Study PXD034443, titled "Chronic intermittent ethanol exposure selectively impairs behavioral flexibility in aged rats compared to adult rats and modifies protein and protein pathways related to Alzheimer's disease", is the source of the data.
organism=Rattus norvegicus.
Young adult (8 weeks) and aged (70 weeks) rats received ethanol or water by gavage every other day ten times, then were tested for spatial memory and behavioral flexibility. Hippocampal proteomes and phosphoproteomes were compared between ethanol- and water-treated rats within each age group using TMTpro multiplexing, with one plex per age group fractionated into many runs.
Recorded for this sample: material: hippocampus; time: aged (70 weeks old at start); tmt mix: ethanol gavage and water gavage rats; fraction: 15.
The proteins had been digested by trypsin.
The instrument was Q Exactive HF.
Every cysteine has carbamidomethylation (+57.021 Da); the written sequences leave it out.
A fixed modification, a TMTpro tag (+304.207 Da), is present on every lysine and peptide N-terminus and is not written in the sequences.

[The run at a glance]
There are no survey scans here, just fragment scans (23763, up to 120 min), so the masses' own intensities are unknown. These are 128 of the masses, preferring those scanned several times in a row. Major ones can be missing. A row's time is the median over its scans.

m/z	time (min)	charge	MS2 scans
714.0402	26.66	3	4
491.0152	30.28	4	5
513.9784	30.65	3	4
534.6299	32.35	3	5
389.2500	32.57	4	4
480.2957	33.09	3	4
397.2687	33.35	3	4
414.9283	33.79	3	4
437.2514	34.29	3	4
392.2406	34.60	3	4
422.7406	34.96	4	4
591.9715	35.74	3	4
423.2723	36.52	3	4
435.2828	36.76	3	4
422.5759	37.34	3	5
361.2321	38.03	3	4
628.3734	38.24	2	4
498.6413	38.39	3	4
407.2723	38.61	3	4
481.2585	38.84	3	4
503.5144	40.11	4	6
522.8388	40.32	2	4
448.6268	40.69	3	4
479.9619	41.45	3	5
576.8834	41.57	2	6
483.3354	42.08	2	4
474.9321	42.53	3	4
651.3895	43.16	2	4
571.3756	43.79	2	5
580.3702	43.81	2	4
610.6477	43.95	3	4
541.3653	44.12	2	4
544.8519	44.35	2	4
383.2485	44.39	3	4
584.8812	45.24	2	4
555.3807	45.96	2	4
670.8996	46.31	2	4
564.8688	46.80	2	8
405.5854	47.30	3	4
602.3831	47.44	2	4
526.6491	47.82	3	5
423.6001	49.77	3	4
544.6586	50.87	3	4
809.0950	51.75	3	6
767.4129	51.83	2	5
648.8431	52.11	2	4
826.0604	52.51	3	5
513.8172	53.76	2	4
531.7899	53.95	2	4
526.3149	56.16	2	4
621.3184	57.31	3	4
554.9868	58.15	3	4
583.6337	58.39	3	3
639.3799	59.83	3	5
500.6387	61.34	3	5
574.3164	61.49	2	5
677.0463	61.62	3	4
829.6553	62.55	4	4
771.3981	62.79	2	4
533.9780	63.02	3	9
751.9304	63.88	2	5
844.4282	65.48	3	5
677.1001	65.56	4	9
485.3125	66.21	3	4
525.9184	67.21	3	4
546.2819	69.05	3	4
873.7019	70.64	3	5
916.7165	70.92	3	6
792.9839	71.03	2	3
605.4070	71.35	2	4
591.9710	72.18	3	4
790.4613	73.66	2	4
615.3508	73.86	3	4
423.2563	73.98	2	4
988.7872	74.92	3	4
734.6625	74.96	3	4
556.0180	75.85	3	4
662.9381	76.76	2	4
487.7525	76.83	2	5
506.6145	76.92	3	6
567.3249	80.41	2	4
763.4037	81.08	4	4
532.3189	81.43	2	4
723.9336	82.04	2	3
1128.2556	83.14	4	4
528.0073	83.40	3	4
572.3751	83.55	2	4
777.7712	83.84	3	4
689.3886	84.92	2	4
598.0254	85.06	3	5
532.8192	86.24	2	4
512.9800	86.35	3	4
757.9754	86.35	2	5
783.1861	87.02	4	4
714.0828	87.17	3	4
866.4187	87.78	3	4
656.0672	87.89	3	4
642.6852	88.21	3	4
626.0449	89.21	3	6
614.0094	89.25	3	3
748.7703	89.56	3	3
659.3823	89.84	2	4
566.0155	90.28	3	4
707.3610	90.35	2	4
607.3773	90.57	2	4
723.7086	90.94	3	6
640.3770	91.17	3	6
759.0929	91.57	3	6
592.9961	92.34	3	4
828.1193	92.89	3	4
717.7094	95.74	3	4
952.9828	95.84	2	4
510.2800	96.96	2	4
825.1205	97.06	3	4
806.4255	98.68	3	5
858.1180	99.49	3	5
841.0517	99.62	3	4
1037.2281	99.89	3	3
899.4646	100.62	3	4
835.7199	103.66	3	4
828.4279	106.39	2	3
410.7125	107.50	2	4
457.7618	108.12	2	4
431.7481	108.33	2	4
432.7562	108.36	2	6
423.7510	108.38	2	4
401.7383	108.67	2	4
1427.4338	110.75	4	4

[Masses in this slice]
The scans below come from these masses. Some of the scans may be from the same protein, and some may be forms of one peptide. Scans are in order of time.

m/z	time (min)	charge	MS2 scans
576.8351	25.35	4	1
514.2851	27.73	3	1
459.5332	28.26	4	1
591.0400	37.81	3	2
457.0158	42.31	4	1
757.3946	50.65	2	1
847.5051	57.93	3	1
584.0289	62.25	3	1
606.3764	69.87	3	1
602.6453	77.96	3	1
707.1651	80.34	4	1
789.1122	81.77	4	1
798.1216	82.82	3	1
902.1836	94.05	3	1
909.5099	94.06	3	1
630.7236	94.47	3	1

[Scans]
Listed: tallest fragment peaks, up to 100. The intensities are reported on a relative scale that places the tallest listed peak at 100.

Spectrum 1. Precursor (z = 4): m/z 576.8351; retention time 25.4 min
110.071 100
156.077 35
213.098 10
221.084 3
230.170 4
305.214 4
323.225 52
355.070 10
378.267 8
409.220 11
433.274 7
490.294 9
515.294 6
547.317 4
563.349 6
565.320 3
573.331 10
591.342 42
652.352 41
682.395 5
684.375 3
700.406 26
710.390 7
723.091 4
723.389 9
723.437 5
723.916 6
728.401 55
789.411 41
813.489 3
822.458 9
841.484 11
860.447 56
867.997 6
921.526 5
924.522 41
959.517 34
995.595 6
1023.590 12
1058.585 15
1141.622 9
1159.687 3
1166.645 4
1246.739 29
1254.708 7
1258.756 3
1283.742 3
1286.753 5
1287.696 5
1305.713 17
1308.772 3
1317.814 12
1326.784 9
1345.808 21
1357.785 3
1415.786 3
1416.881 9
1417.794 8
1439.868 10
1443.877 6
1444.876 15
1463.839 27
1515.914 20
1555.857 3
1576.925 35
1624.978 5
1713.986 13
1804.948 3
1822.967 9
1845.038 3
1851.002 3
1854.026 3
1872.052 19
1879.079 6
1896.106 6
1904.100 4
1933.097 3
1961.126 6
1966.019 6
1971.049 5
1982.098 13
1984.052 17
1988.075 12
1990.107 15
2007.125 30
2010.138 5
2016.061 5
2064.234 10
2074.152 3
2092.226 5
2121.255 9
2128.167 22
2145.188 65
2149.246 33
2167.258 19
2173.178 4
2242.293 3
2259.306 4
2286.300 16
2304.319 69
Fragment ions: none
Rank 1: no reliable match

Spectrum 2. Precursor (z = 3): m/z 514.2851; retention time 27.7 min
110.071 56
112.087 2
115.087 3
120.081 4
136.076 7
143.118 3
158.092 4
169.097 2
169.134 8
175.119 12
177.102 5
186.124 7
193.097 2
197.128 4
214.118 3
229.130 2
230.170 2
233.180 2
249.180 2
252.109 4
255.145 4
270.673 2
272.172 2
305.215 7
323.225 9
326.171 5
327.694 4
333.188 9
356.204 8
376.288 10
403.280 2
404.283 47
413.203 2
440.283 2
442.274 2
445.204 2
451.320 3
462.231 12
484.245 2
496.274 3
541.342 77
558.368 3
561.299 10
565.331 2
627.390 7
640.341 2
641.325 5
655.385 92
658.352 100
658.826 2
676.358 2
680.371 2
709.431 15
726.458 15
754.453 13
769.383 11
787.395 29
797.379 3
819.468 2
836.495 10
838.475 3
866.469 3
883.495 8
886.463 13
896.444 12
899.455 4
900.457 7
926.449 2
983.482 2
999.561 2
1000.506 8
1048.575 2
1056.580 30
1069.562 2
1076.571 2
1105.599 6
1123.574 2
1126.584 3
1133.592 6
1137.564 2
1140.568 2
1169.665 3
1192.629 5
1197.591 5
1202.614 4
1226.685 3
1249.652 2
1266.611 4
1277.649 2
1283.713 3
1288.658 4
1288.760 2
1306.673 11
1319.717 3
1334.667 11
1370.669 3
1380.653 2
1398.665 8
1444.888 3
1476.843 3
Fragment ions: 175.119 y1+ +R; 333.188 y3+ +SA; 462.231 y4+ +E; 561.299 y5+ +V; 658.352 y6+ +P; 787.395 y7+ +E; 886.463 y8+ +V; 1000.506 y9+ +N; 1137.564 y10+ +H; 404.283 b1+ +V; 541.342 b2+ +H; 655.385 b3+ +N; 754.453 b4+ +V; 883.495 b5+ +E; 158.092 y1-NH3+; 229.130 y2-NH3+; 445.204 y4-NH3+; 640.341 y6-H2O+; 641.325 y6-NH3+; 769.383 y7-H2O+; 983.482 y9-NH3+; 866.469 b5-NH3+; 376.288 a1+; 627.390 a3+; 726.458 a4+; 169.134 internal PV-CO; 186.124 internal NV-CO; 197.128 internal PV; 214.118 internal NV; 252.109 internal HN; 326.171 internal VEP; 413.203 internal PVES; 110.071 imm(H); 112.087 imm(R-NH3); 305.215 intact tag
Rank 1: VHNVEPVESAR - very high
Protein: Nucleobindin-2 (Nucb2, Q9JI85)

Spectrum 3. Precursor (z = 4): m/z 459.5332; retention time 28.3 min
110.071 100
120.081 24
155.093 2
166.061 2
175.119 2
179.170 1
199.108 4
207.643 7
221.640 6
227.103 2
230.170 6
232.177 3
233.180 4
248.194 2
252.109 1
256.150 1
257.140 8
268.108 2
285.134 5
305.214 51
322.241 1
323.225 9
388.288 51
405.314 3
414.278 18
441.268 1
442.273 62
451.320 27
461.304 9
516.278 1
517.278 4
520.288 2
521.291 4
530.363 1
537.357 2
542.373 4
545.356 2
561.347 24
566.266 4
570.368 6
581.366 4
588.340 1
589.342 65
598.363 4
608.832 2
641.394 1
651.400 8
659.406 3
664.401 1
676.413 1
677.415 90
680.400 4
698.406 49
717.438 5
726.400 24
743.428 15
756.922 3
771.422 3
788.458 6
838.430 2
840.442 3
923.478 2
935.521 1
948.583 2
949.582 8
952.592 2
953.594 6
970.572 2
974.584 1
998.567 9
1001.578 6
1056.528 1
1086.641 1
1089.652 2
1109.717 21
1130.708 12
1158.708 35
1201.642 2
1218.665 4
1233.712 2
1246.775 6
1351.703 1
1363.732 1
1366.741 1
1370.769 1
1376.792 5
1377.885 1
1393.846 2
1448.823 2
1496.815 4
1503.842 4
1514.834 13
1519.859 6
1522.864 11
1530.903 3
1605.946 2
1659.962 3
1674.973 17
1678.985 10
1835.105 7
Fragment ions: 451.320 y1+ +K; 677.415 y3+ +PE; 1109.717 y4+ +K; 1246.775 y5+ +H; 1393.846 y6+ +F; 442.273 b1+ +H; 221.640 b1++; 589.342 b2+ +F; 726.400 b3+ +H; 1158.708 b4+ +K; 659.406 y3-H2O+; 414.278 a1+; 561.347 a2+; 698.406 a3+; 1130.708 a4+; 1835.105 precursor+; 199.108 internal PE-CO; 227.103 internal PE; 257.140 internal FH-CO; 285.134 internal FH; 530.363 internal KP; 542.373 internal HK-CO; 570.368 internal HK; 717.438 internal FHK; 110.071 imm(H); 120.081 imm(F); 305.214 intact tag
Rank 1: HFHKPEK - very high
Protein: DENN domain containing 5B (Dennd5b, A0A8I5ZYN4)

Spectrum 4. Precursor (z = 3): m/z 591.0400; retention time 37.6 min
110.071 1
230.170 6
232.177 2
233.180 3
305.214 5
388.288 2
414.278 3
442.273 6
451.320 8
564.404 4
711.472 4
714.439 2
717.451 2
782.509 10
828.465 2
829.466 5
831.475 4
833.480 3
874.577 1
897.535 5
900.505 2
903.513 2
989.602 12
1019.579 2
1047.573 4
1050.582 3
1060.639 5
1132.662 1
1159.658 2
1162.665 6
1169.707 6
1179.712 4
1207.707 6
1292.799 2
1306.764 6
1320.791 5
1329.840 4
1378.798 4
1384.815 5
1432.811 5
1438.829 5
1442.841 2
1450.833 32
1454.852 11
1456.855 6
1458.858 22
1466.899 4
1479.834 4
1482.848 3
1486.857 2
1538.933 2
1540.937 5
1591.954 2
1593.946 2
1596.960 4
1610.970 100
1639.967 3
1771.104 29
Fragment ions: 451.320 y1+ +K; 564.404 y2+ +L; 711.472 y3+ +F; 782.509 y4+ +A; 897.535 y5+ +D; 1329.840 y6+ +K; 442.273 b1+ +H; 874.577 b2+ +K; 989.602 b3+ +D; 1060.639 b4+ +A; 1207.707 b5+ +F; 1320.791 b6+ +L; 414.278 a1+; 1179.712 a5+; 1292.799 a6+; 1771.104 precursor+; 110.071 imm(H); 305.214 intact tag
Rank 1: HKDAFLK - very high
Protein: Dihydrolipoyllysine-residue succinyltransferase component of 2-oxoglutarate dehydrogenase complex, mitochondrial (Dlst, Q01205)

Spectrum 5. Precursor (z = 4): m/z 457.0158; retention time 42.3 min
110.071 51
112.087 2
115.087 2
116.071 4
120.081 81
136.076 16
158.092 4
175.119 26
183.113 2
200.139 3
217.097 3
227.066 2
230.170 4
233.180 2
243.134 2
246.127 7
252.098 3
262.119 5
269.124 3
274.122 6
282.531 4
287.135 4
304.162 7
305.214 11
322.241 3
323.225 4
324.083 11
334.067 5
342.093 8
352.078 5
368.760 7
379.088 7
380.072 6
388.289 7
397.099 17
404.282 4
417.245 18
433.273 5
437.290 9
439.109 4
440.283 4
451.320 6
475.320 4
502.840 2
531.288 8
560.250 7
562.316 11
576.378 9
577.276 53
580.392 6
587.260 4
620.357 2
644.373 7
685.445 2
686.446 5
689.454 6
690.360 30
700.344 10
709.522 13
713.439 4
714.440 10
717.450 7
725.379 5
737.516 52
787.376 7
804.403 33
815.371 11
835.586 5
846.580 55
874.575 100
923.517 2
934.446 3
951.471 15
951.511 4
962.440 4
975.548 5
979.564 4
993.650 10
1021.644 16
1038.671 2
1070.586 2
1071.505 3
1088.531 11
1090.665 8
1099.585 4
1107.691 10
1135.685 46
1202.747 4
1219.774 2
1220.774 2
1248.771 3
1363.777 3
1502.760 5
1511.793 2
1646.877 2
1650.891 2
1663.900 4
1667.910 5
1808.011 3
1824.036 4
Fragment ions: 175.119 y1+ +R; 304.162 y2+ +E; 417.245 y3+ +L; 577.276 y4+ +C; 690.360 y5+ +I; 804.403 y6+ +N; 951.471 y7+ +F; 1088.531 y8+ +H; 737.516 b1+ +K; 874.575 b2+ +H; 1021.644 b3+ +F; 1135.685 b4+ +N; 1248.771 b5+ +I; 158.092 y1-NH3+; 287.135 y2-NH3+; 560.250 y4-NH3+; 787.376 y6-NH3+; 934.446 y7-NH3+; 1071.505 y8-NH3+; 709.522 a1+; 846.580 a2+; 993.650 a3+; 1107.691 a4+; 1220.774 a5+; 243.134 internal LE; 246.127 internal IC-CO; 262.119 internal FN; 274.122 internal IC; 110.071 imm(H); 112.087 imm(R-NH3); 120.081 imm(F); 305.214 intact tag
Rank 1: KHFNICLER - very high
Protein: Double C2-like domain-containing protein alpha (Doc2a, P70611)

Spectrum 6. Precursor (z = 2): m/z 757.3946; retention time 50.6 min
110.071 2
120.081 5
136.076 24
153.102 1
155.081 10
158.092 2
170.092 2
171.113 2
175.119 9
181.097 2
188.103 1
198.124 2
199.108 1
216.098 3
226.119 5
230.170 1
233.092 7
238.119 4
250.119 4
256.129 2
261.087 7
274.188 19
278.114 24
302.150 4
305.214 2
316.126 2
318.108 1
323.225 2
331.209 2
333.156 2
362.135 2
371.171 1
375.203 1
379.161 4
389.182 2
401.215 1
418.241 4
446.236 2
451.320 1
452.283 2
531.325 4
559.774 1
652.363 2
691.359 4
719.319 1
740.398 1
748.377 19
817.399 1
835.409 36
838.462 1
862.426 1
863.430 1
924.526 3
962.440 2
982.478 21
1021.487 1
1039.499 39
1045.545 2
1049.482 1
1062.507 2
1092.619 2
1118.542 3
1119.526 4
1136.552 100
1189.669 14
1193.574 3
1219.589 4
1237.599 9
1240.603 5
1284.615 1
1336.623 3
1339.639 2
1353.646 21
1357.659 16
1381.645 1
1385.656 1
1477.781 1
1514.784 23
Fragment ions: 175.119 y1+ +R; 274.188 y2+ +V; 446.236 y4+ +GD; 862.426 y8+; 1062.507 y10+ +AE; 452.283 b1+ +F; 652.363 b3+ +AE; 838.462 b5+ +SV; 1240.603 b9+; 158.092 y1-NH3+; 120.081 imm(F); 305.214 intact tag; 863.430 y8+ isotope
Rank 1: FAESVTEGDVR - moderate
Protein: Dihydrolipoyllysine-residue succinyltransferase component of 2-oxoglutarate dehydrogenase complex, mitochondrial (Dlst, Q01205), if the peptide is right

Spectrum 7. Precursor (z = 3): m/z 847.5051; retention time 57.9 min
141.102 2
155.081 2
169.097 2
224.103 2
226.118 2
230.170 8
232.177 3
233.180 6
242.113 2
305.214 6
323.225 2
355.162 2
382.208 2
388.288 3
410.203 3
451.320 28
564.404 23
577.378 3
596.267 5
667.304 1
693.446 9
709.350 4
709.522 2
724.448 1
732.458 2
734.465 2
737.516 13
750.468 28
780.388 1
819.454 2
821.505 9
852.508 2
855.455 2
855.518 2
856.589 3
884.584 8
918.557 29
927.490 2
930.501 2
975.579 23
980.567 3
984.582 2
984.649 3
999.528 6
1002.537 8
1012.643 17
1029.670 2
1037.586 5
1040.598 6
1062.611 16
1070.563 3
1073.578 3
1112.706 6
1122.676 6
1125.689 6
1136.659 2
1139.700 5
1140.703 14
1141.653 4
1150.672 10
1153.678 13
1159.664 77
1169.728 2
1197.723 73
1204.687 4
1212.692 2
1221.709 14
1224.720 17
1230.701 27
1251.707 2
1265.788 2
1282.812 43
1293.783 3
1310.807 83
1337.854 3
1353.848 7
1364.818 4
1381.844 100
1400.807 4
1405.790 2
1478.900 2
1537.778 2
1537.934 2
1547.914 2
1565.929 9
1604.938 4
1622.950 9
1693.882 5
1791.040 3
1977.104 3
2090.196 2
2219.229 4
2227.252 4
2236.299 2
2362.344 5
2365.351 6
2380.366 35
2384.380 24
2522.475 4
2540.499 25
Fragment ions: 451.320 y1+ +K; 564.404 y2+ +L; 693.446 y3+ +E; 750.468 y4+ +G; 821.505 y5+ +A; 918.557 y6+ +P; 975.579 y7+ +G; 1062.611 y8+ +S; 1159.664 y9+ +P; 1230.701 y10+ +A; 1400.807 y12+ +GI; 737.516 b1+ +K; 884.584 b2+ +F; 1012.643 b3+ +Q; 1140.703 b4+ +Q; 1197.723 b5+ +G; 1310.807 b6+ +I; 1381.844 b7+ +A; 1478.900 b8+ +P; 1565.929 b9+ +S; 1622.950 b10+ +G; 1791.040 b12+ +PA; 1977.104 b14+ +GE; 2090.196 b15+ +L; 732.458 y4-H2O+; 1141.653 y9-H2O+; 1212.692 y10-H2O+; 1293.783 b6-NH3+; 1364.818 b7-NH3+; 1547.914 b9-H2O+; 1604.938 b10-H2O+; 709.522 a1+; 856.589 a2+; 984.649 a3+; 1112.706 a4+; 1169.728 a5+; 1282.812 a6+; 1353.848 a7+; 1537.934 a9+; 2540.499 precursor+; 141.102 internal AP-CO; 155.081 internal GP; 169.097 internal AP; 224.103 internal PSG-H2O; 226.118 internal GPA; 242.113 internal PSG; 355.162 internal PAGE; 410.203 internal PSGPA; 305.214 intact tag
Rank 1: KFQQGIAPSGPAGELK - very high
Protein: Nucleobindin-2 (Nucb2, Q9JI85)

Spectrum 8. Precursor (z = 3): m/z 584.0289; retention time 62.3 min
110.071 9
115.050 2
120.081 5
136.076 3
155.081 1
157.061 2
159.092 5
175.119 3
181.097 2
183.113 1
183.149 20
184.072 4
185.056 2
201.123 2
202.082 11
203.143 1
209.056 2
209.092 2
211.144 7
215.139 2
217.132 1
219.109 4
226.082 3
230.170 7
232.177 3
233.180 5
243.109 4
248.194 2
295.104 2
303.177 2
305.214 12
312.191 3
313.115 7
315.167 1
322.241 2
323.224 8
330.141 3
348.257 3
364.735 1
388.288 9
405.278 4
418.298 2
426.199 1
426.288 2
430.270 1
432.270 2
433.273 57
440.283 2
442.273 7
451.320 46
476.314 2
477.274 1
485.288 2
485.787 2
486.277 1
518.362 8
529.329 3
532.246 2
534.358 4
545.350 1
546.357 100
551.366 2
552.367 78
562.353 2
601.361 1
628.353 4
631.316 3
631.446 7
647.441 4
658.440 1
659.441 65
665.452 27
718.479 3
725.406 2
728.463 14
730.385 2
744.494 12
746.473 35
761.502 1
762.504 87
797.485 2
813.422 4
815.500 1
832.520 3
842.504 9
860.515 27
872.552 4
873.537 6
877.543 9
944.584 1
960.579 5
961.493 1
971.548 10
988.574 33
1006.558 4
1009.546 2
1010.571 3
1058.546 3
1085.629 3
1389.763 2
Fragment ions: 451.320 y1+ +K; 552.367 y2+ +T; 665.452 y3+ +L; 762.504 y4+ +P; 433.273 b1+ +Q; 546.357 b2+ +L; 659.441 b3+ +L; 746.473 b4+ +S; 860.515 b5+ +N; 988.574 b6+ +Q; 1085.629 b7+ +P; 534.358 y2-H2O+; 647.441 y3-H2O+; 744.494 y4-H2O+; 872.552 y5-H2O+; 873.537 y5-NH3+; 529.329 b2-NH3+; 728.463 b4-H2O+; 842.504 b5-H2O+; 971.548 b6-NH3+; 405.278 a1+; 518.362 a2+; 631.446 a3+; 718.479 a4+; 832.520 a5+; 960.579 a6+; 183.113 internal LS-H2O; 183.149 internal PL-CO; 184.072 internal SN-H2O; 201.123 internal LS; 202.082 internal SN; 211.144 internal PL; 215.139 internal LT; 243.109 internal NQ; 312.191 internal PLT; 315.167 internal LSN; 330.141 internal SNQ; 305.214 intact tag
Rank 1: QLLSNQPLTK - very high
Protein: DENN domain containing 5B (Dennd5b, A0A8I5ZYN4)

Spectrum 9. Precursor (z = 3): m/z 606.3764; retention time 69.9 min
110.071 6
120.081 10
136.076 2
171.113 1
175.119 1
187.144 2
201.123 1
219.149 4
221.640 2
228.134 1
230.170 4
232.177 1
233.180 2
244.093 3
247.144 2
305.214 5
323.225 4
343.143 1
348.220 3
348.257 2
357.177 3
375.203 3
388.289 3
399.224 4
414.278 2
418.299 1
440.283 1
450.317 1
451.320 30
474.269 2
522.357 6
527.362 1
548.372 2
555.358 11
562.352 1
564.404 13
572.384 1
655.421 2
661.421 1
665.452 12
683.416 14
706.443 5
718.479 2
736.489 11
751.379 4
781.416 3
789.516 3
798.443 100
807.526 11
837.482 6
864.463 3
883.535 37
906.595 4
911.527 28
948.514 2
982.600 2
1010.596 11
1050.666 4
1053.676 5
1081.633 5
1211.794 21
Fragment ions: 451.320 y1+ +K; 564.404 y2+ +L; 665.452 y3+ +T; 736.489 y4+ +A; 807.526 y5+ +A; 906.595 y6+ +V; 221.640 b1++ +H; 555.358 b2+ +I; 683.416 b3+ +Q; 798.443 b4+ +D; 911.527 b5+ +I; 1010.596 b6+ +V; 1081.633 b7+ +A; 718.479 y4-H2O+; 789.516 y5-H2O+; 781.416 b4-NH3+; 414.278 a1+; 527.362 a2+; 655.421 a3+; 883.535 a5+; 982.600 a6+; 171.113 internal VA; 244.093 internal QD; 357.177 internal IQD; 399.224 internal DIVA; 110.071 imm(H); 305.214 intact tag
Rank 1: HIQDIVAATLK - very high
Protein: Aldehyde oxidase 1 (Aox1, Q9Z0U5)

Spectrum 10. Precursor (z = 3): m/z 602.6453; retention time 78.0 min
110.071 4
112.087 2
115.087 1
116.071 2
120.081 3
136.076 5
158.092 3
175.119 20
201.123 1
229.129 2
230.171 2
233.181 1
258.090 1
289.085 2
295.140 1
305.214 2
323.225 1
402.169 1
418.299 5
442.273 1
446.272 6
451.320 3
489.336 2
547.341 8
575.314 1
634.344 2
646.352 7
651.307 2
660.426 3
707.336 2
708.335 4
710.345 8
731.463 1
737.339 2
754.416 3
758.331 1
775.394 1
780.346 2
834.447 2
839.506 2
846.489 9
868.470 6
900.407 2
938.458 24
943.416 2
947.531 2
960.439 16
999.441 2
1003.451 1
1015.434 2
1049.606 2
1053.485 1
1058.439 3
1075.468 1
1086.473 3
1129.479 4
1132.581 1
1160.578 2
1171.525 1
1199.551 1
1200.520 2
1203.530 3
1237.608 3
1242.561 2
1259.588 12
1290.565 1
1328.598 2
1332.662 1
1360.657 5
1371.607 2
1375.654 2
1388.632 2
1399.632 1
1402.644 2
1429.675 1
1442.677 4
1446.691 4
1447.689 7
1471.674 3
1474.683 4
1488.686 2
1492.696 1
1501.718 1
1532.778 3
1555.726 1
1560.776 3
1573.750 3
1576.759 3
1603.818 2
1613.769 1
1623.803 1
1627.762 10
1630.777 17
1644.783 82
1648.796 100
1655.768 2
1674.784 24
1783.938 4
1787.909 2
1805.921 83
Fragment ions: 175.119 y1+ +R; 446.272 y4+ +SLA; 575.314 y5+ +E; 646.352 y6+ +A; 775.394 y7+ +E; 938.458 y8+ +Y; 1075.468 y9+ +D[+21.9819]; 1259.588 y11+ +LA; 1388.632 y12+ +E; 418.299 b1+ +L; 547.341 b2+ +E; 660.426 b3+ +L; 731.463 b4+ +A; 868.470 b5+ +D[+21.9819]; 1160.578 b7+ +YE; 1360.657 b9+ +AE; 1447.689 b10+ +S; 1560.776 b11+ +L; 158.092 y1-NH3+; 229.129 y2-NH3+; 1058.439 y9-NH3+; 1129.479 y10-NH3+; 1242.561 y11-NH3+; 1371.607 y12-NH3+; 1429.675 b10-H2O+; 1132.581 a7+; 1332.662 a9+; 1532.778 a11+; 1805.921 precursor+; 112.087 imm(R-NH3); 136.076 imm(Y); 305.214 intact tag
Rank 1: LELADYEAESLAR with a sodium ion in place of a proton (+21.982 Da); the site is not settled - high
Protein: Regulator of G-protein signaling 7 (Rgs7, P49803)

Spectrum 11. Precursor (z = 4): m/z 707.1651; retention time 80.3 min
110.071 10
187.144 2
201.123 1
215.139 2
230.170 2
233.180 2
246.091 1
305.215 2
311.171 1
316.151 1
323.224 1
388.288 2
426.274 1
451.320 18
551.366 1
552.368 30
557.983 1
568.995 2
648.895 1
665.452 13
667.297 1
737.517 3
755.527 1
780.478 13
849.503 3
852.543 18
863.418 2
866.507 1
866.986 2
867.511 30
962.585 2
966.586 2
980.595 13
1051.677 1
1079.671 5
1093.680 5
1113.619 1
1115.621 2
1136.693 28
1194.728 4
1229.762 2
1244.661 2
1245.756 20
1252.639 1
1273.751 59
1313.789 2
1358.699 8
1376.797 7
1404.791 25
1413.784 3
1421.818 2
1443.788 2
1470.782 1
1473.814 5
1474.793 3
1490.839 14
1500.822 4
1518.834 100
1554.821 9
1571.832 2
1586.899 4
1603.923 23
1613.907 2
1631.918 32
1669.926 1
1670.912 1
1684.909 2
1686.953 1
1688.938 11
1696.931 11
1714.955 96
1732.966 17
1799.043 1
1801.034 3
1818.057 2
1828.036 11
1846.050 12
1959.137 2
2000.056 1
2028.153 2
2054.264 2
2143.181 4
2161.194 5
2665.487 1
Fragment ions: 451.320 y1+ +K; 552.368 y2+ +T; 665.452 y3+ +L; 780.478 y4+ +D; 867.511 y5+ +S; 980.595 y6+ +L; 1093.680 y7+ +L; 1194.728 y8+ +T; 737.517 b1+ +K; 852.543 b2+ +N[+0.9840]; 966.586 b4+ +GG; 1079.671 b5+ +L; 1136.693 b6+ +G; 1273.751 b7+ +H; 1404.791 b8+ +M; 1518.834 b9+ +N; 1631.918 b10+ +I; 1732.966 b11+ +T; 866.986 b11++; 1846.050 b12+ +L; 1959.137 b13+ +L; 2161.194 b15+ +SD; 849.503 y5-H2O+; 962.585 y6-H2O+; 1500.822 b9-H2O+; 1613.907 b10-H2O+; 1714.955 b11-H2O+; 1828.036 b12-H2O+; 2028.153 b14-H2O+; 2143.181 b15-H2O+; 1051.677 a5+; 1245.756 a7+; 1376.797 a8+; 1490.839 a9+; 1603.923 a10+; 1818.057 a12+; 187.144 internal IT-CO; 201.123 internal LS; 215.139 internal IT; 246.091 internal MN; 316.151 internal LSD; 110.071 imm(H); 305.215 intact tag
Rank 1: KN[+0.9840]GGLGHMNITLLSDLTK - very high
Protein: Thioredoxin-dependent peroxide reductase, mitochondrial (Prdx3, A0A8I5ZMG4)

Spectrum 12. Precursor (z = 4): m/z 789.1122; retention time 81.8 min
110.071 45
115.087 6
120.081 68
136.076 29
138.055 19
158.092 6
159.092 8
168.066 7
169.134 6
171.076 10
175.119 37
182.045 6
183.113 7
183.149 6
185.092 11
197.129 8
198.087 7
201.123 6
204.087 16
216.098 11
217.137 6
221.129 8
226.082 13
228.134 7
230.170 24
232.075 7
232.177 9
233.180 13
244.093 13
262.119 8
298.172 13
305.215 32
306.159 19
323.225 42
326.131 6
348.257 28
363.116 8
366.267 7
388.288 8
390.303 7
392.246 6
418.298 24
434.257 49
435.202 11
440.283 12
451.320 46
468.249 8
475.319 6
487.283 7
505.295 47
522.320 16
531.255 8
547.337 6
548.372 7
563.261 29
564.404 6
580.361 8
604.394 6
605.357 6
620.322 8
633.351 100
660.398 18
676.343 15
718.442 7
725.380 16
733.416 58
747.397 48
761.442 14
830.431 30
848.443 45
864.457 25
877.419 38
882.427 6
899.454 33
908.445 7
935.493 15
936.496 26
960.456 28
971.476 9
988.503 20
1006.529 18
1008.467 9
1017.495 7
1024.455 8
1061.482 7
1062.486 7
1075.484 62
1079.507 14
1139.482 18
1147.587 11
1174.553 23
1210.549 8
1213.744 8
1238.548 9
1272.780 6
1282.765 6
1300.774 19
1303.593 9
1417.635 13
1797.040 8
Fragment ions: 175.119 y1+ +R; 306.159 y2+ +M; 435.202 y3+ +E; 563.261 y4+ +Q; 676.343 y5+ +I; 877.419 y7+ +SN; 1024.455 y8+ +M[+15.9949]; 1139.482 y9+ +D; 1238.548 y10+ +V; 434.257 b1+ +E; 505.295 b2+ +A; 633.351 b3+ +Q; 747.397 b4+ +N; 848.443 b5+ +T; 1008.467 b6+ +C; 1079.507 b7+ +A; 1210.549 b8+ +M; 158.092 y1-NH3+; 960.456 y8-CH4SO+; 1075.484 y9-CH4SO+; 1174.553 y10-CH4SO+; 1303.593 y11-CH4SO+; 1417.635 y12-CH4SO+; 487.283 b2-H2O+; 830.431 b5-H2O+; 1062.486 b7-NH3+; 605.357 a3+; 363.116 internal CAM; 120.081 imm(F); 305.215 intact tag
Rank 1: EAQNTCAMLTTFNEVDM[+15.9949]SNIQEMR - very high
Protein: Dihydrolipoyllysine-residue succinyltransferase component of 2-oxoglutarate dehydrogenase complex, mitochondrial (Dlst, Q01205)

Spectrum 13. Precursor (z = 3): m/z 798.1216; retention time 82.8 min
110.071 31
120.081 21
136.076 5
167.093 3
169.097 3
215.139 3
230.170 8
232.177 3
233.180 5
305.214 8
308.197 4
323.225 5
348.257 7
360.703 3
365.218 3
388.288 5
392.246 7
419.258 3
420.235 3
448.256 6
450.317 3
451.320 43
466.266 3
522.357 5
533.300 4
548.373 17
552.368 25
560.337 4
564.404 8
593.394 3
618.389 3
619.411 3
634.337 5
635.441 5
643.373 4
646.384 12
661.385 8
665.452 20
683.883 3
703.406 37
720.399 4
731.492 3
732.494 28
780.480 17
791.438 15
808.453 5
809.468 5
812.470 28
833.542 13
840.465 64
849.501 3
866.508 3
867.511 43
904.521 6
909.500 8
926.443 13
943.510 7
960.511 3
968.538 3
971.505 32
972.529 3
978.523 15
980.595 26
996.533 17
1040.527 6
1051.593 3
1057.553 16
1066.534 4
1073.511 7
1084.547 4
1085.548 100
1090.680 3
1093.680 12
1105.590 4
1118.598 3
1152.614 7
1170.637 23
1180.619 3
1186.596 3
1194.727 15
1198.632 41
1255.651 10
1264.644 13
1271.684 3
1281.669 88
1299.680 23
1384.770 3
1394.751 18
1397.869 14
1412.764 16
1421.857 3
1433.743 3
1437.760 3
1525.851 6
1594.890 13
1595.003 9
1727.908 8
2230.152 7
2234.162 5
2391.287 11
Against scan 11, this peptide measures about 433.29 Da lighter. The peaks in common include that scan's y1+, y2+, y3+, y4+, y5+, y6+, y7+ and y8+. Shifted by that mass: scan 11's b2+ to 419.258 (b1+ here), b4+ to 533.300 (b3+ here), b5+ to 646.384 (b4+ here), b6+ to 703.406 (b5+ here), b7+ to 840.465 (b6+ here).
Fragment ions: 451.320 y1+ +K; 552.368 y2+ +T; 665.452 y3+ +L; 780.480 y4+ +D; 867.511 y5+ +S; 980.595 y6+ +L; 1093.680 y7+ +L; 1194.727 y8+ +T; 1421.857 y10+ +NI; 419.258 b1+ +N; 533.300 b3+ +GG; 646.384 b4+ +L; 703.406 b5+ +G; 840.465 b6+ +H; 971.505 b7+ +M; 1085.548 b8+ +N; 1198.632 b9+ +I; 1299.680 b10+ +T; 1412.764 b11+ +L; 1525.851 b12+ +L; 1727.908 b14+ +SD; 849.501 y5-H2O+; 1180.619 b9-H2O+; 1281.669 b10-H2O+; 1394.751 b11-H2O+; 618.389 a4+; 812.470 a6+; 943.510 a7+; 1057.553 a8+; 1170.637 a9+; 1271.684 a10+; 1384.770 a11+; 215.139 internal IT; 110.071 imm(H); 305.214 intact tag
Rank 1: NGGLGHMNITLLSDLTK - very high
Protein: Thioredoxin-dependent peroxide reductase, mitochondrial (Prdx3, A0A8I5ZMG4)

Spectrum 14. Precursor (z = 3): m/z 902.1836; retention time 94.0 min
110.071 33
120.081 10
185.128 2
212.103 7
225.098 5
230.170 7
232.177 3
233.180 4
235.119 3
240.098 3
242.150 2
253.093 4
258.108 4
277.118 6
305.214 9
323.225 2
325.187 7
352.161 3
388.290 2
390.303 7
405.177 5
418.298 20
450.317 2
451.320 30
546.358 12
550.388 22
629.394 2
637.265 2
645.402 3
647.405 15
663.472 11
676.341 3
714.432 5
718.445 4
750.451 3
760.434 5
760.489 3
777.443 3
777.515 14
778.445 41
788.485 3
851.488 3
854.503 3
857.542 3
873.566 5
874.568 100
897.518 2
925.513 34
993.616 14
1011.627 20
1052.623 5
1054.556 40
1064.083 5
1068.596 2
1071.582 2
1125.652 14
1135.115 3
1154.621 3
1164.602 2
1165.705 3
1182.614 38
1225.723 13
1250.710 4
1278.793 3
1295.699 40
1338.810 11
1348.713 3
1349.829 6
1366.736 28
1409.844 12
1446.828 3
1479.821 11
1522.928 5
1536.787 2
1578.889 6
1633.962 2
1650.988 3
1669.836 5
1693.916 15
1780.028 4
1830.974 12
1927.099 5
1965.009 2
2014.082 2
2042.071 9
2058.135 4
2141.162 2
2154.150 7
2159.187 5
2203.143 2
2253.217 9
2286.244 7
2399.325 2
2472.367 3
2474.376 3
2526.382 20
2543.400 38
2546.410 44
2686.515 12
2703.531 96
Fragment ions: 451.320 y1+ +K; 550.388 y2+ +V; 663.472 y3+ +I; 777.515 y4+ +N; 874.568 y5+ +P; 1011.627 y6+ +H; 1225.723 y8+ +VD; 1338.810 y9+ +L; 1409.844 y10+ +A; 1522.928 y11+ +L; 1650.988 y12+ +Q; 1780.028 y13+ +E; 1927.099 y14+ +F; 2058.135 y15+ +M; 2159.187 y16+ +T; 418.298 b1+ +I; 546.358 b2+ +Q; 647.405 b3+ +T; 778.445 b4+ +M; 925.513 b5+ +F; 1054.556 b6+ +E; 1182.614 b7+ +Q; 1295.699 b8+ +L; 1366.736 b9+ +A; 1479.821 b10+ +L; 1578.889 b11+ +V; 1693.916 b12+ +D; 1830.974 b13+ +H; 2042.071 b15+ +PN; 760.489 y4-NH3+; 857.542 y5-NH3+; 1633.962 y12-NH3+; 2141.162 y16-H2O+; 1071.582 y16-NH3++; 1135.115 y17-H2O++; 629.394 b3-H2O+; 760.434 b4-H2O+; 1164.602 b7-H2O+; 390.303 a1+; 750.451 a4+; 897.518 a5+; 1154.621 a7+; 2014.082 a15+; 185.128 internal LA; 212.103 internal PN; 225.098 internal DH-CO; 235.119 internal HP; 240.098 internal EQ-H2O; 242.150 internal QL; 253.093 internal DH; 258.108 internal EQ; 277.118 internal FE; 325.187 internal PNI; 352.161 internal VDH; 405.177 internal FEQ; 110.071 imm(H); 120.081 imm(F); 305.214 intact tag
Rank 1: IQTMFEQLALVDHPNIVK - very high
Protein: Nuclear receptor binding protein 2 (Nrbp2, D3ZA69)

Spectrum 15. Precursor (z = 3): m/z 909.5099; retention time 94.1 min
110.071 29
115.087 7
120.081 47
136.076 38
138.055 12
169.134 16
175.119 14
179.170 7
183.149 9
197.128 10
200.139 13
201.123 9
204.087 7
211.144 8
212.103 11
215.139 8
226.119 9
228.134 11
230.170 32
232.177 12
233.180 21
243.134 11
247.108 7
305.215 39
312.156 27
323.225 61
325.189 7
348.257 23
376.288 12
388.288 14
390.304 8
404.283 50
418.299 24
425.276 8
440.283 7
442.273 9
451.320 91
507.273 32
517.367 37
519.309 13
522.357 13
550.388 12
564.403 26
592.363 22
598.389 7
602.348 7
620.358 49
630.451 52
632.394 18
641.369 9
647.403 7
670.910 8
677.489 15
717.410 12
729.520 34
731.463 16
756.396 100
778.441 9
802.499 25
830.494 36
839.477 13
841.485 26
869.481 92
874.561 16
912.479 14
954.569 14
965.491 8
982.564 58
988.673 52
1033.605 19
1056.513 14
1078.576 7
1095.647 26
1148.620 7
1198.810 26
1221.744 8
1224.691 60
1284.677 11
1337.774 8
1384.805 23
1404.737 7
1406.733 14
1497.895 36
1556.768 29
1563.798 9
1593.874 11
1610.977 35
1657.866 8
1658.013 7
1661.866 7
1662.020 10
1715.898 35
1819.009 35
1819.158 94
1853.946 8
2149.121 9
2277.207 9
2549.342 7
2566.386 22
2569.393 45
Fragment ions: 451.320 y1+ +K; 550.388 y2+ +V; 874.561 y5+ +PNI; 1148.620 y7+ +D[+21.9819]H; 418.299 b1+ +I; 647.403 b3+ +QT; 778.441 b4+ +M; 1715.898 b12+; 390.304 a1+; 110.071 imm(H); 120.081 imm(F); 305.215 intact tag
Rank 1: IQTMFEQLALVDHPNIVK with a sodium ion in place of a proton (+21.982 Da) (unlocalised) - low
Protein: Nuclear receptor binding protein 2 (Nrbp2, D3ZA69), if the peptide is right

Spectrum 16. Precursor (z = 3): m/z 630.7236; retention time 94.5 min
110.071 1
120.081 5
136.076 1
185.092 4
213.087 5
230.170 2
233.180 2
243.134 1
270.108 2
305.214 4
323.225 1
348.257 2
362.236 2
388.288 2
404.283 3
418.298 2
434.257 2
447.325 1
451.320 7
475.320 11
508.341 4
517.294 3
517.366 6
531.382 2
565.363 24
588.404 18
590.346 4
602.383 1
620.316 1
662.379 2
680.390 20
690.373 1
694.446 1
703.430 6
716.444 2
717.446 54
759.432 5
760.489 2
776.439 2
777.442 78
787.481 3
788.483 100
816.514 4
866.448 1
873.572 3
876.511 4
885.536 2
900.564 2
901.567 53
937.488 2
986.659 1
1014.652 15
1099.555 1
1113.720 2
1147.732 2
Fragment ions: 451.320 y1+ +K; 508.341 y2+ +G; 565.363 y3+ +G; 680.390 y4+ +D; 777.442 y5+ +P; 876.511 y6+ +V; 362.236 b1+ +G; 475.320 b2+ +I; 588.404 b3+ +I; 717.446 b4+ +E; 788.483 b5+ +A; 901.567 b6+ +L; 1014.652 b7+ +L; 1113.720 b8+ +V; 662.379 y4-H2O+; 759.432 y5-H2O+; 447.325 a2+; 760.489 a5+; 873.572 a6+; 986.659 a7+; 185.092 internal PD-CO; 213.087 internal PD; 243.134 internal IE; 270.108 internal PDG; 305.214 intact tag
Rank 1: GIIEALLVPDGGK - very high
Protein: Dihydrolipoyllysine-residue succinyltransferase component of 2-oxoglutarate dehydrogenase complex, mitochondrial (Dlst, Q01205)

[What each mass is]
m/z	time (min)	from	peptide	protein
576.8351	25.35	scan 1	unknown	-
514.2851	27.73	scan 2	VHNVEPVESAR	Nucb2
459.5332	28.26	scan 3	HFHKPEK	Dennd5b
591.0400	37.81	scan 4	HKDAFLK	Dlst
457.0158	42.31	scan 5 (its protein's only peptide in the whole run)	KHFNICLER	Doc2a (rests on one peptide)
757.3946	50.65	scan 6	FAESVTEGDVR (uncertain)	Dlst, if the peptide is right
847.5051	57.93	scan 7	KFQQGIAPSGPAGELK	Nucb2
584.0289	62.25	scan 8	QLLSNQPLTK	Dennd5b
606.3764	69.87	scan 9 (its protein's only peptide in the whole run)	HIQDIVAATLK	Aox1 (rests on one peptide)
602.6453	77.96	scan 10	LELADYEAESLAR + a sodium ion in place of a proton (+21.982 Da) (site open)	Rgs7
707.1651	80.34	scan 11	KN[+0.9840]GGLGHMNITLLSDLTK	Prdx3
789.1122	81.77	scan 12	EAQNTCAMLTTFNEVDM[+15.9949]SNIQEMR	Dlst
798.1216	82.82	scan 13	NGGLGHMNITLLSDLTK	Prdx3
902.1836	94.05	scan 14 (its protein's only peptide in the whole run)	IQTMFEQLALVDHPNIVK	Nrbp2 (rests on one peptide)
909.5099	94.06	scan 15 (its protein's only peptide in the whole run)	IQTMFEQLALVDHPNIVK, carrying a sodium ion in place of a proton (+21.982 Da) at an undetermined site (only a guess)	Nrbp2, if the peptide is right (rests on one peptide)
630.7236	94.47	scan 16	GIIEALLVPDGGK	Dlst

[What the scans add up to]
- Scans 2 and 7: 2 peptides of Nucleobindin-2 (Nucb2, Q9JI85). These scans cover residues 34-44 and 400-415 of its 420 residues.
- Scans 3 and 8: 2 peptides of DENN domain containing 5B (Dennd5b, A0A8I5ZYN4). These scans cover residues 922-931 and 1143-1149 of its 1311 residues.
- Scans 4, 12 and 16: 3 peptides of Dihydrolipoyllysine-residue succinyltransferase component of 2-oxoglutarate dehydrogenase complex, mitochondrial (Dlst, Q01205). These scans cover residues 122-134, 241-264 and 267-273 of its 454 residues. Scan 6 may belong here too.
- Scans 11 and 13: 2 peptides of Thioredoxin-dependent peroxide reductase, mitochondrial (Prdx3, A0A8I5ZMG4). These scans cover residues 164-181 of its 271 residues.